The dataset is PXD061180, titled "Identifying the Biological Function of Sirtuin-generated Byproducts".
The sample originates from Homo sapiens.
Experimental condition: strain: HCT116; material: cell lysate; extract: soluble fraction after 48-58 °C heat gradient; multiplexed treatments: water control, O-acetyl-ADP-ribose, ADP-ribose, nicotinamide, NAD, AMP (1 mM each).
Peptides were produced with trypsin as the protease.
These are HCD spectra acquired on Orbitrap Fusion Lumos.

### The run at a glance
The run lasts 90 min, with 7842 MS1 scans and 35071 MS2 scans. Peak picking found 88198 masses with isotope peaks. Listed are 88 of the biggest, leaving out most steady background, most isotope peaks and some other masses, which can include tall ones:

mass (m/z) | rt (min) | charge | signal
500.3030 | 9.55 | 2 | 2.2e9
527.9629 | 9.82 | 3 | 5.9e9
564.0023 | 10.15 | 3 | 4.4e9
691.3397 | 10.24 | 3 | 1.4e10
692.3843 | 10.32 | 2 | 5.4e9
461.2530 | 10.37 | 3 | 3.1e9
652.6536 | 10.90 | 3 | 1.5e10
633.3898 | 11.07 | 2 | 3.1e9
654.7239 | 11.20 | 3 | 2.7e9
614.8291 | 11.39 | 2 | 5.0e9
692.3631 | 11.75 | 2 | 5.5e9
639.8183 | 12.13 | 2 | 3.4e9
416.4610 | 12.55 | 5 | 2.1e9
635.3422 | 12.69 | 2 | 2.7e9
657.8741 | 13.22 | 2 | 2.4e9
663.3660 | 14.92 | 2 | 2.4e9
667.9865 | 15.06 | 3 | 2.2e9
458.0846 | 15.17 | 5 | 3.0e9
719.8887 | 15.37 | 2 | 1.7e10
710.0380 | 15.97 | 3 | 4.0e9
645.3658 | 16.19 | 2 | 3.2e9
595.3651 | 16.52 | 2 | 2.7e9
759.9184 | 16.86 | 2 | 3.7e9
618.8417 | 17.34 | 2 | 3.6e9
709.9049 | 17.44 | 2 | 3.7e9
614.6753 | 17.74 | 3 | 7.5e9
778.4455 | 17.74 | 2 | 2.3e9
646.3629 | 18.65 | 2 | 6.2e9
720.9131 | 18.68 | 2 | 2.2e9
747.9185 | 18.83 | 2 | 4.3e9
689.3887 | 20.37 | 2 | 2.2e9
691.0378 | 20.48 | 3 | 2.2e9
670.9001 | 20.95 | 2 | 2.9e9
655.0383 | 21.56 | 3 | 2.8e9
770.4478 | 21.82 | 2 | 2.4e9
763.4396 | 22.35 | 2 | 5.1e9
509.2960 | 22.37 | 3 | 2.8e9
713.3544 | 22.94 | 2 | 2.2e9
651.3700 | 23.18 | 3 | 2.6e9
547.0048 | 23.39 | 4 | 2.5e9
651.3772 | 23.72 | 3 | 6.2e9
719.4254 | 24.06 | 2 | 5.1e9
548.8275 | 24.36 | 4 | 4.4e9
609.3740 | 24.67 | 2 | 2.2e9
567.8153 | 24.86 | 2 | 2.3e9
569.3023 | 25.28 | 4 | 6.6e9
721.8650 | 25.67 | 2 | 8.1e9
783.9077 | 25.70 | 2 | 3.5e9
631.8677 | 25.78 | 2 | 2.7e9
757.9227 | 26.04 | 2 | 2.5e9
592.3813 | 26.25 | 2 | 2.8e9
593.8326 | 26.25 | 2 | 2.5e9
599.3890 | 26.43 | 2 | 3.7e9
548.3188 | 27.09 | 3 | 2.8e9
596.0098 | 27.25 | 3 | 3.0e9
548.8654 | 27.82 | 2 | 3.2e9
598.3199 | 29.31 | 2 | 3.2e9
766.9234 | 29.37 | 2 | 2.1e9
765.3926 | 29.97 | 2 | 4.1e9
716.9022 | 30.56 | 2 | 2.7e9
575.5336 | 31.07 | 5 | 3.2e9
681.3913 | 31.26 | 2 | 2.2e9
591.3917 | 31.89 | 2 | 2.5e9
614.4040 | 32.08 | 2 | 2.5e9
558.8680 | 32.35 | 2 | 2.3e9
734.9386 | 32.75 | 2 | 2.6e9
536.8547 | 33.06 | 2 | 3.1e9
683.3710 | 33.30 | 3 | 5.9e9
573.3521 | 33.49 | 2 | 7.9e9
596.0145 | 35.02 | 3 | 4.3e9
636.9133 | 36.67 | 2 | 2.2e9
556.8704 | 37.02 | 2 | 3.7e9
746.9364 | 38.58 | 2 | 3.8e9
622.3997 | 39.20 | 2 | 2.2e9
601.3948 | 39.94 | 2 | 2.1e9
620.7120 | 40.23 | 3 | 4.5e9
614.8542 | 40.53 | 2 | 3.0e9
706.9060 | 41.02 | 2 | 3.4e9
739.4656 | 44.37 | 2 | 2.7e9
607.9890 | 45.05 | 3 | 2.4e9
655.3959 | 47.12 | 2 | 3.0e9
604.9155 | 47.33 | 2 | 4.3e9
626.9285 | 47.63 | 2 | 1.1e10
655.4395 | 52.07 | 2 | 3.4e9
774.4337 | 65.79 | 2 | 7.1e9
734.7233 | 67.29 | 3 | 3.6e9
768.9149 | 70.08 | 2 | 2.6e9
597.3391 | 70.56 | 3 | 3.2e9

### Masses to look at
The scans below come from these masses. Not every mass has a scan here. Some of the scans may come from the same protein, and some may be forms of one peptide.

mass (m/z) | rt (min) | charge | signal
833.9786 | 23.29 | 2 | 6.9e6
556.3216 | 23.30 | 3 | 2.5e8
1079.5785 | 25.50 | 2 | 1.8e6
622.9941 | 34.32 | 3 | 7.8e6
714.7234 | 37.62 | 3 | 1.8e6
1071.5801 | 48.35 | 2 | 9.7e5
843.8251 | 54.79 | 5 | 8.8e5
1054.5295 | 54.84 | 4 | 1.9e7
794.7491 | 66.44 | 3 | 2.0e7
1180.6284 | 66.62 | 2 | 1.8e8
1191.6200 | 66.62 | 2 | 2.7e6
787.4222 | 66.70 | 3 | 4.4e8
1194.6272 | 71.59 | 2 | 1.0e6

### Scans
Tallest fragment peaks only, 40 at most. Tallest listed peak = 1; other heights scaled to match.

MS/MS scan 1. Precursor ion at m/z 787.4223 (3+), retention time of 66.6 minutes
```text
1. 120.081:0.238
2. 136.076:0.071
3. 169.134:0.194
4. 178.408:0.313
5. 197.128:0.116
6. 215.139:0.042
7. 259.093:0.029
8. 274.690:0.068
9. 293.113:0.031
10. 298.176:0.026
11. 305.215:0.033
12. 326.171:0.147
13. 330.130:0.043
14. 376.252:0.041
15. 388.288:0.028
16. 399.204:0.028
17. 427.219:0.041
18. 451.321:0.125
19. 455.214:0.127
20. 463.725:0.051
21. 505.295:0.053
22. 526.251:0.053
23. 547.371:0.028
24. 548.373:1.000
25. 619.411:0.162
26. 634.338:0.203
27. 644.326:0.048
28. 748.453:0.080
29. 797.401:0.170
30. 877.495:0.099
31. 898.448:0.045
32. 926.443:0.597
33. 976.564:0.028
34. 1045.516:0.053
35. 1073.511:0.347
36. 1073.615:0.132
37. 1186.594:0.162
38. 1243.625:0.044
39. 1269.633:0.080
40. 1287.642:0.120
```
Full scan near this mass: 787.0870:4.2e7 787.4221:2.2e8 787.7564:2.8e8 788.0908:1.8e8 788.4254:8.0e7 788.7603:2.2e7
Proposed peptide: [+304.2071]-AEEYEFLTPVEEAPK[+304.2071], confident, 99%
Source protein: Rho GDP-dissociation inhibitor 1 (ARHGDIA, P52565)
Annotated peaks:
451.321  y1
548.373  y2
274.690  y2^2+
619.411  y3
748.453  y4
877.495  y5
976.564  y6
1073.615  y7
376.252  b1
505.295  b2
634.338  b3
797.401  b4
926.443  b5
1073.511  b6
1186.594  b7
1287.642  b8
1269.633  b8-H2O
898.448  a5
1045.516  a6
169.134  internal PV-CO
197.128  internal PV
215.139  internal LT
259.093  internal EE
293.113  internal EY
298.176  internal TPV
326.171  internal PVE
330.130  internal EEA
427.219  internal TPVE
455.214  internal PVEE
526.251  internal PVEEA
120.081  immonium F
136.076  immonium Y
305.215  tag ion

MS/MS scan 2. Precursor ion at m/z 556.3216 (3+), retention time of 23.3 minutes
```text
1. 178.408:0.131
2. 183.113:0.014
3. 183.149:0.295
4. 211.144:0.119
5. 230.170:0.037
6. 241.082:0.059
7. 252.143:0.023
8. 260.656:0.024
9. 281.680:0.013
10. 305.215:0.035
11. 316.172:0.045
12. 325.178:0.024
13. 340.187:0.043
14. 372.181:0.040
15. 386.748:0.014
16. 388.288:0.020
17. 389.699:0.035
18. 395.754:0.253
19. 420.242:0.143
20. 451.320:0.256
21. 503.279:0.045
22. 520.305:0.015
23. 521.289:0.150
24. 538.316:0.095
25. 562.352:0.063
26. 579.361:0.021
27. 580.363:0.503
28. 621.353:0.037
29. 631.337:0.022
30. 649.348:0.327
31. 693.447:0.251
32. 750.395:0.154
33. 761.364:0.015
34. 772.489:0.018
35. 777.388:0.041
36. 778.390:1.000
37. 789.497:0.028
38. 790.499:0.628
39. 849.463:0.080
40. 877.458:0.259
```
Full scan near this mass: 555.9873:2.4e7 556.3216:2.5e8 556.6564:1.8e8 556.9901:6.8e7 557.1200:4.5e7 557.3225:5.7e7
Proposed peptide: [+304.2071]-DTQEVPLEK[+304.2071], confident, 99%
Source protein: YTH domain-containing family protein 2 (YTHDF2, Q9Y5A9) (or a close relative)
Annotated peaks:
451.320  y1
580.363  y2
693.447  y3
790.499  y4
395.754  y4^2+
420.242  b1
521.289  b2
649.348  b3
778.390  b4
877.458  b5
562.352  y2-H2O
281.680  y2-H2O^2+
772.489  y4-H2O
386.748  y4-H2O^2+
503.279  b2-H2O
631.337  b3-H2O
761.364  b4-NH3
621.353  a3
750.395  a4
849.463  a5
183.149  internal PL-CO
211.144  internal PL
340.187  internal PLE
305.215  tag ion

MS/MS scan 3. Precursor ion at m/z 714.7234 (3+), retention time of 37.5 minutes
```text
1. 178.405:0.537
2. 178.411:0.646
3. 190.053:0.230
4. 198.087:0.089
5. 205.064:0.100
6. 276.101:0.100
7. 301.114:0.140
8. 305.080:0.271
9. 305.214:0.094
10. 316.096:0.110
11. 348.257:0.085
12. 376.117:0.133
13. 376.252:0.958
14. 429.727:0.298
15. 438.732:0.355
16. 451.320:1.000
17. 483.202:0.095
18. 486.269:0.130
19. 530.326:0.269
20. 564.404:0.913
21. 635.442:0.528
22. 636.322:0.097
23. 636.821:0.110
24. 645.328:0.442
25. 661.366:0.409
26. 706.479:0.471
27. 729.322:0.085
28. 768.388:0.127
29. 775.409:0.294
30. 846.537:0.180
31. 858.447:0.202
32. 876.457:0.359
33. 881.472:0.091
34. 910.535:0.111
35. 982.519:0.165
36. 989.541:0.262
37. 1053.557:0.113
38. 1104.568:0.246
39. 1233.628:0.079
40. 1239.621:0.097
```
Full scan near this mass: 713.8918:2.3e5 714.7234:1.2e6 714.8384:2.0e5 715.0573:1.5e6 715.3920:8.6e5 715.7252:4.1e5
Proposed peptide: [+304.2071]-APGMNTIDQGM[+15.9949]AALK[+304.2071], confident, 99%
Source protein: YTH domain-containing family protein 2 (YTHDF2, Q9Y5A9)
Annotated peaks:
451.320  y1
564.404  y2
635.442  y3
706.479  y4
910.535  y6
376.252  b1
530.326  b3
661.366  b4
775.409  b5
876.457  b6
989.541  b7
1104.568  b8
846.537  y6-CH4SO
858.447  b6-H2O
348.257  a1
205.064  internal GM[+15.9949]
276.101  internal GM[+15.9949]A
301.114  internal DQG
305.214  tag ion

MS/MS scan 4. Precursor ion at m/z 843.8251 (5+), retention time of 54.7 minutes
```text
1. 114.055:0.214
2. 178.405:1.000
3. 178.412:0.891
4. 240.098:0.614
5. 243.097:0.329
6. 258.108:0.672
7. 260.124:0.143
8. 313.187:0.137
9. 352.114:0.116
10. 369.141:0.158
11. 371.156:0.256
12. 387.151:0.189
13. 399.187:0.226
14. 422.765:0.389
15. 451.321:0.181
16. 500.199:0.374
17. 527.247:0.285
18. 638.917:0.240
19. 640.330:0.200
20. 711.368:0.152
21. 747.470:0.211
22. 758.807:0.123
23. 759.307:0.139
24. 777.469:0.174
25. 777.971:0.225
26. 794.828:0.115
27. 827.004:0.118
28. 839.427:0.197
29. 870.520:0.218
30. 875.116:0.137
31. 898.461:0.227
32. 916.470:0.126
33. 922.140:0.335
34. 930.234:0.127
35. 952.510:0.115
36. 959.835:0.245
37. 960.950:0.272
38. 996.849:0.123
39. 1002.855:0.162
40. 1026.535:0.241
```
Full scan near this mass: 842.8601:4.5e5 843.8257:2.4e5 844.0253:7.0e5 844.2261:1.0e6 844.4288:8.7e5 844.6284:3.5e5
Proposed peptide: [+42.0106]-AEQEPTAEQLAQIAAENEEDEHSVNYK[+304.2071]PPAQK[+304.2071], probable, 90%
Source protein: Rho GDP-dissociation inhibitor 1 (ARHGDIA, P52565)
Annotated peaks:
451.321  y1
747.470  y4
422.765  y5^2+
638.917  y6^2+
777.469  y8^2+
827.004  y9^2+
870.520  y10^2+
898.461  y18^3+
922.140  y19^3+
959.835  y20^3+
114.055  b1
243.097  b2
371.156  b3
500.199  b4
313.187  internal QLA
369.141  internal EQE-H2O
387.151  internal EQE
399.187  internal EPTA
527.247  internal PTAEQ
640.330  internal PTAEQL
777.971  y8^2+ isotope

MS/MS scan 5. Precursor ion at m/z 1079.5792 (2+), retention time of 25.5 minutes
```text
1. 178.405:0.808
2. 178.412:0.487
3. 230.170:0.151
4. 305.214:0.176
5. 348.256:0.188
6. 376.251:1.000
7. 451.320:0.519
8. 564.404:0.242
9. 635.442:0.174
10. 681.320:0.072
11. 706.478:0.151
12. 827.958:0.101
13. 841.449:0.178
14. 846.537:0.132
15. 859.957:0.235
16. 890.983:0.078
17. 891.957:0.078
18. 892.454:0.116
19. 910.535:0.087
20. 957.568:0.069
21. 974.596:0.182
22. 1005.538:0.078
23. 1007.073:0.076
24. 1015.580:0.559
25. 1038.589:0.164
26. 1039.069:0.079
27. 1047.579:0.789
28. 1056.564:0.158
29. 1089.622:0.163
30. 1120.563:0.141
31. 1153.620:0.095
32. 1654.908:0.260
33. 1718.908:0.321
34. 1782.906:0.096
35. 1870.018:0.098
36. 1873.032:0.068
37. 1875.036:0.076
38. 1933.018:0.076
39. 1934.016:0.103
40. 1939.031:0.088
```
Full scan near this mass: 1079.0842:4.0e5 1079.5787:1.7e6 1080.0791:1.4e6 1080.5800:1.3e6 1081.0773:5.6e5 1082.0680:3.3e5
Relative to scan 3, this peptide measures about 16.00 Da heavier. Shared peaks include that scan's b1, y1, y2, y3, y4 and y6. Moved by the same mass: that scan's b6 to 892.454, b7 to 1005.538, b8 to 1120.563.
Proposed peptide: [+304.2071]-APGM[+15.9949]NTIDQGM[+15.9949]AALK[+304.2071], confident, 99%
Source protein: YTH domain-containing family protein 2 (YTHDF2, Q9Y5A9)
Annotated peaks:
451.320  y1
564.404  y2
635.442  y3
706.478  y4
910.535  y6
1038.589  y7
1153.620  y8
1782.906  y14
891.957  y14^2+
376.251  b1
892.454  b6
1005.538  b7
1120.563  b8
846.537  y6-CH4SO
974.596  y7-CH4SO
1089.622  y8-CH4SO
1718.908  y14-CH4SO
859.957  y14-CH4SO^2+
1056.564  b8-CH4SO
348.256  a1
1047.579  parent-CH4SO^2+
305.214  tag ion

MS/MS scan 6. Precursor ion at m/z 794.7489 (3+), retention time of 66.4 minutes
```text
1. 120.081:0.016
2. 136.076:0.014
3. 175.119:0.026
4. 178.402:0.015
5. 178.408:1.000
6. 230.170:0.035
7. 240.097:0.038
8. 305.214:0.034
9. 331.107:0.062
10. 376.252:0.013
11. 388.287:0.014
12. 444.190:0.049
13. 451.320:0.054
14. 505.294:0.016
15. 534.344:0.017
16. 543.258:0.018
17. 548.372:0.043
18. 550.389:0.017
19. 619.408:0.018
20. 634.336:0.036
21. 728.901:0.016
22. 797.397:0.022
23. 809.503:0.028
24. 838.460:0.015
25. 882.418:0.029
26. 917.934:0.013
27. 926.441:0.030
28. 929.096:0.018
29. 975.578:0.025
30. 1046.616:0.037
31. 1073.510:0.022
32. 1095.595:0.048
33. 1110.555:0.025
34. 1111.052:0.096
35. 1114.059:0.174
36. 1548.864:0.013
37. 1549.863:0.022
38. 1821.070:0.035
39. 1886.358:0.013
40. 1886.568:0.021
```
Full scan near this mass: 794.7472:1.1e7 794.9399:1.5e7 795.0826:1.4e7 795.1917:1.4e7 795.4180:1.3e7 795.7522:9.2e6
Compared with scan 1, the neutral mass is about 21.98 Da heavier. Shared peaks include scan 1's b2, b3, b4, b5, b6, y1, y2 and y3. Moved by the same mass: that scan's y7 to 1095.595.
Proposed peptide: [+304.2071]-AEEYEFLTPVEEAPK[+304.2071] and a sodium ion in place of a proton (+21.982 Da), position not fixed by the fragments, probable, 90%
Source protein: Rho GDP-dissociation inhibitor 1 (ARHGDIA, P52565)
Annotated peaks:
451.320  y1
548.372  y2
619.408  y3
1095.595  y7
728.901  y10^2+
376.252  b1
505.294  b2
634.336  b3
797.397  b4
926.441  b5
1073.510  b6
120.081  immonium F
136.076  immonium Y
305.214  tag ion

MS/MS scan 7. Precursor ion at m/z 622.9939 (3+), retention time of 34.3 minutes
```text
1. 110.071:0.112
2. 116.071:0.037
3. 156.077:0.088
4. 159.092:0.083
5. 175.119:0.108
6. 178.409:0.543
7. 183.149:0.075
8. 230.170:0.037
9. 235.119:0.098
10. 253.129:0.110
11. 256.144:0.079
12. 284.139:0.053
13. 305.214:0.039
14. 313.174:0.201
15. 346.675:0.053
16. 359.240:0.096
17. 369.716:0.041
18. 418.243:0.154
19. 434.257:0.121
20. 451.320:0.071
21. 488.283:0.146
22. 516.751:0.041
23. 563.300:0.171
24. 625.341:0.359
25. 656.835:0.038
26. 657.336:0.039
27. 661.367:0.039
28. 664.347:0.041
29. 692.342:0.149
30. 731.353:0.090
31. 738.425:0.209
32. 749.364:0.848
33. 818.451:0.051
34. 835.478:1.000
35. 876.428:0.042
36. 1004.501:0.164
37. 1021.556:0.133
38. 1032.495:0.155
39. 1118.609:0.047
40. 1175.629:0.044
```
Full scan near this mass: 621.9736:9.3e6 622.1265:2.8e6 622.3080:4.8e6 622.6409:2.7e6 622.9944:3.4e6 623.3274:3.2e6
Proposed peptide: [+304.2071]-EEEGPWPLHEALR, confident, 99%
Source protein: Testis-specific Y-encoded-like protein 1 (TSPYL1, Q9H0U9)
Annotated peaks:
175.119  y1
359.240  y3
488.283  y4
625.341  y5
313.174  y5^2+
738.425  y6
369.716  y6^2+
835.478  y7
418.243  y7^2+
1021.556  y8
1118.609  y9
1175.629  y10
434.257  b1
563.300  b2
692.342  b3
749.364  b4
1032.495  b6
818.451  y7-NH3
731.353  b4-H2O
664.347  a3
1004.501  a6
256.144  internal PW-CO
284.139  internal PW
661.367  internal PLHEAL
110.071  immonium H
159.092  immonium W
305.214  tag ion

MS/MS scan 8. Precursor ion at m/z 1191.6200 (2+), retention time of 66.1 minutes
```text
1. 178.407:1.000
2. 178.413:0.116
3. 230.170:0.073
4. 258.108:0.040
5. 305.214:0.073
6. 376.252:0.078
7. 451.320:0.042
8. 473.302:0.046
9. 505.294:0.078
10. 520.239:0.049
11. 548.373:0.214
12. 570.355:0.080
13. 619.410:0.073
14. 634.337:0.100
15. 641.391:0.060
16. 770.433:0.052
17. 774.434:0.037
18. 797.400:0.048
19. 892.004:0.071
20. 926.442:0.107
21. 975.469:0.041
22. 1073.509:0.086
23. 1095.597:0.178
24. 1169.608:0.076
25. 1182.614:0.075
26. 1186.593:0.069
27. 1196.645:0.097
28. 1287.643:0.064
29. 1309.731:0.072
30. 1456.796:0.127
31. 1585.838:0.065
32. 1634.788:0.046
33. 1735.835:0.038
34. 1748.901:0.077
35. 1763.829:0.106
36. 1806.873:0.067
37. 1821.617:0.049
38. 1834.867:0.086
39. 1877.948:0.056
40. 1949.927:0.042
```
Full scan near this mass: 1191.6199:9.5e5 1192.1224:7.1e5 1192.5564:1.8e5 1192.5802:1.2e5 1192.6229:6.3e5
The same neutral mass as scan 6, in a different charge state and at about the same time. The peaks in common include that scan's b3, b4, b5, b6, y1, y2, y3 and y7.
Proposed peptide: [+304.2071]-AEEYEFLTPVEEAPK[+304.2071], carrying a sodium ion in place of a proton (+21.982 Da) at an undetermined site, probable, 90%
Source protein: Rho GDP-dissociation inhibitor 1 (ARHGDIA, P52565)
Annotated peaks:
451.320  y1
548.373  y2
619.410  y3
1095.597  y7
1196.645  y8
1309.731  y9
1456.796  y10
1585.838  y11
1748.901  y12
1877.948  y13
376.252  b1
505.294  b2
634.337  b3
797.400  b4
926.442  b5
1073.509  b6
1186.593  b7
1287.643  b8
1634.788  b11
1763.829  b12
1834.867  b13
1735.835  a12
1806.873  a13
1182.614  parent-H2O^2+
305.214  tag ion

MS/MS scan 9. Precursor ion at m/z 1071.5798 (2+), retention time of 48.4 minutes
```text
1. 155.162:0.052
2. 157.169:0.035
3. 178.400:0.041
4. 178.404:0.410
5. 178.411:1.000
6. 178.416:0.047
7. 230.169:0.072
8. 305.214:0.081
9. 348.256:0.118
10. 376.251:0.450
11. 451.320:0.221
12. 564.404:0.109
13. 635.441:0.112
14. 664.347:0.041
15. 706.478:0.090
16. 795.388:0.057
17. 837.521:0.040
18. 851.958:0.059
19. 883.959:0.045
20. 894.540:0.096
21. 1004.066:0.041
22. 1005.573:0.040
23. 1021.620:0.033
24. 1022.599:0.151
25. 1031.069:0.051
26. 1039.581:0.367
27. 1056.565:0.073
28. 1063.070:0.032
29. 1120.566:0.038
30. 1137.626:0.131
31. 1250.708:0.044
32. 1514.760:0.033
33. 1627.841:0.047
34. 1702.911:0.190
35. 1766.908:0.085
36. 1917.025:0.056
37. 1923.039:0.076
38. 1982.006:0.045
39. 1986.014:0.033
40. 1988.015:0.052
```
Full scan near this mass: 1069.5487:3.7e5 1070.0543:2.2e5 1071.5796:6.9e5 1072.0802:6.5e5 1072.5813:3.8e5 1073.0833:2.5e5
Same neutral mass as scan 3, in a different charge state, but 11 min later. A modification may sit on another residue here, which would move the fragments between the two sites. Recurring here: that scan's b1, y1, y2, y3 and y4.
Proposed peptide: [+304.2071]-APGM[+15.9949]NTIDQGMAALK[+304.2071], confident, 99%
Source protein: YTH domain-containing family protein 2 (YTHDF2, Q9Y5A9)
Annotated peaks:
451.320  y1
564.404  y2
635.441  y3
706.478  y4
837.521  y5
894.540  y6
1022.599  y7
1137.626  y8
1250.708  y9
1766.908  y14
883.959  y14^2+
376.251  b1
1120.566  b8
1005.573  y7-NH3
1702.911  y14-CH4SO
851.958  y14-CH4SO^2+
1056.565  b8-CH4SO
1514.760  b13-CH4SO
1627.841  b14-CH4SO
348.256  a1
1039.581  parent-CH4SO^2+
1063.070  parent-NH3^2+
305.214  tag ion

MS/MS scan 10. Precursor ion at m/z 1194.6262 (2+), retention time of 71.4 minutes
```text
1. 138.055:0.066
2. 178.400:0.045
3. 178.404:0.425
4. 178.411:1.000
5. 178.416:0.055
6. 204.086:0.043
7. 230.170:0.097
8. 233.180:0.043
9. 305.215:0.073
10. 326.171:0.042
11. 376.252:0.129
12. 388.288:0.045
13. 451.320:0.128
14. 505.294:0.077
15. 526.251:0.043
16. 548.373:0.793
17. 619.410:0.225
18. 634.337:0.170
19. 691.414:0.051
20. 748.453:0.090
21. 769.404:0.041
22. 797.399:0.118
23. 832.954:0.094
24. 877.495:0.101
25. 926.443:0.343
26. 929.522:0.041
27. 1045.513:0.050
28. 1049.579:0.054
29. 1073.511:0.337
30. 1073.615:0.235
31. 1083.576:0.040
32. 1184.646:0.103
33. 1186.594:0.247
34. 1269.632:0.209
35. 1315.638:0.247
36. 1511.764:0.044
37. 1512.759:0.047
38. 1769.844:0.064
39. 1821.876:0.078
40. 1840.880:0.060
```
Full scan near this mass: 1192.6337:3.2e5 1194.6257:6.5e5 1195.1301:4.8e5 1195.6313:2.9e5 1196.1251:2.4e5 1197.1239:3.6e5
Against scan 1, this peptide measures about 27.99 Da heavier. Recurring here: scan 1's b6, b7, y1, y2, y3, y4, y5 and y7. Moved by the same mass: scan 1's b8 to 1315.638.
Proposed peptide: [+304.2071]-AEEYEFLT[+27.9949]PVEEAPK[+304.2071], probable, 90%
Source protein: Rho GDP-dissociation inhibitor 1 (ARHGDIA, P52565)
Annotated peaks:
451.320  y1
548.373  y2
619.410  y3
748.453  y4
877.495  y5
1073.615  y7
376.252  b1
505.294  b2
634.337  b3
797.399  b4
926.443  b5
1073.511  b6
1186.594  b7
1315.638  b8
1511.764  b10
1769.844  b12
1840.880  b13
1184.646  y8-H2O
769.404  a4
1045.513  a6
326.171  internal T[+27.9949]PV
526.251  internal PVEEA
305.215  tag ion
1512.759  b10 isotope

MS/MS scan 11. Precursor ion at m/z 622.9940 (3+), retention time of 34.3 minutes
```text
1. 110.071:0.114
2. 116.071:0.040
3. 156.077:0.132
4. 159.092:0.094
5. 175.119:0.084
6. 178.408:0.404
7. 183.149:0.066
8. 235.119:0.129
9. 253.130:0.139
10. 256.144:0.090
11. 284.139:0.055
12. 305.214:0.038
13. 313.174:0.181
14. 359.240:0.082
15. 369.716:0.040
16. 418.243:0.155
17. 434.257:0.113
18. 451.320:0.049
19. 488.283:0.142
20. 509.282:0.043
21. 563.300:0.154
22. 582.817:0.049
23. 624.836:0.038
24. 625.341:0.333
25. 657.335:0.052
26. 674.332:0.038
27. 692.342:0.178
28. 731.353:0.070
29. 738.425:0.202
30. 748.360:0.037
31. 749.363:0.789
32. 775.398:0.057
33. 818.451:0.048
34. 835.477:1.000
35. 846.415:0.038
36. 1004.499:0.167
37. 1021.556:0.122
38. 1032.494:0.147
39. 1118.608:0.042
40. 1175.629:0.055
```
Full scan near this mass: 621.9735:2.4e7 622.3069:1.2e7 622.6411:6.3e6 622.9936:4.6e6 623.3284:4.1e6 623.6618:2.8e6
Same precursor as scan 7 and at about the same time. Recurring here: scan 7's y5^2+, y6, y6^2+, y7, y7^2+, y8, y9 and y10.
Proposed peptide: [+304.2071]-EEEGPWPLHEALR, confident, 99%
Source protein: Testis-specific Y-encoded-like protein 1 (TSPYL1, Q9H0U9)
Annotated peaks:
175.119  y1
359.240  y3
488.283  y4
625.341  y5
313.174  y5^2+
738.425  y6
369.716  y6^2+
835.477  y7
418.243  y7^2+
1021.556  y8
1118.608  y9
1175.629  y10
434.257  b1
563.300  b2
692.342  b3
749.363  b4
846.415  b5
1032.494  b6
818.451  y7-NH3
674.332  b3-H2O
731.353  b4-H2O
1004.499  a6
256.144  internal PW-CO
284.139  internal PW
110.071  immonium H
159.092  immonium W
305.214  tag ion

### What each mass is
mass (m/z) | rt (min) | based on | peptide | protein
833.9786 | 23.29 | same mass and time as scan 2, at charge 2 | [+304.2071]-DTQEVPLEK[+304.2071] | YTHDF2 (or a close relative)
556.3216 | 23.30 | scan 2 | [+304.2071]-DTQEVPLEK[+304.2071] | YTHDF2 (or a close relative)
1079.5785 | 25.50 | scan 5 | [+304.2071]-APGM[+15.9949]NTIDQGM[+15.9949]AALK[+304.2071] | YTHDF2
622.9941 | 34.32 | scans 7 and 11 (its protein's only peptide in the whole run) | [+304.2071]-EEEGPWPLHEALR | TSPYL1 (rests on one peptide)
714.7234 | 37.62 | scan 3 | [+304.2071]-APGMNTIDQGM[+15.9949]AALK[+304.2071] | YTHDF2
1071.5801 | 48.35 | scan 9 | [+304.2071]-APGM[+15.9949]NTIDQGMAALK[+304.2071] | YTHDF2
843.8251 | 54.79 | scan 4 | [+42.0106]-AEQEPTAEQLAQIAAENEEDEHSVNYK[+304.2071]PPAQK[+304.2071] | ARHGDIA
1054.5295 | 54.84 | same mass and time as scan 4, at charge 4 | [+42.0106]-AEQEPTAEQLAQIAAENEEDEHSVNYK[+304.2071]PPAQK[+304.2071] | ARHGDIA
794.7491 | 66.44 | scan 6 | [+304.2071]-AEEYEFLTPVEEAPK[+304.2071] with a sodium ion in place of a proton (+21.982 Da); the site is not settled | ARHGDIA
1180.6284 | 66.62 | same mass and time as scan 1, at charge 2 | [+304.2071]-AEEYEFLTPVEEAPK[+304.2071] | ARHGDIA
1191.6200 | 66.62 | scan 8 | [+304.2071]-AEEYEFLTPVEEAPK[+304.2071] plus a sodium ion in place of a proton (+21.982 Da), site not determined | ARHGDIA
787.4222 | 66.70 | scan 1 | [+304.2071]-AEEYEFLTPVEEAPK[+304.2071] | ARHGDIA
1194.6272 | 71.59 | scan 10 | [+304.2071]-AEEYEFLT[+27.9949]PVEEAPK[+304.2071] | ARHGDIA

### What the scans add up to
- Scans 1, 4, 6, 8 and 10: 2 peptides of Rho GDP-dissociation inhibitor 1 (ARHGDIA, P52565). These scans cover residues 2-33 and 153-167 of its 204 residues.
- Scans 2, 3, 5 and 9: 2 peptides of YTH domain-containing family protein 2 (YTHDF2, Q9Y5A9). These scans cover residues 179-193 and 528-536 of its 579 residues. 1 of the peptides could also come from a close relative.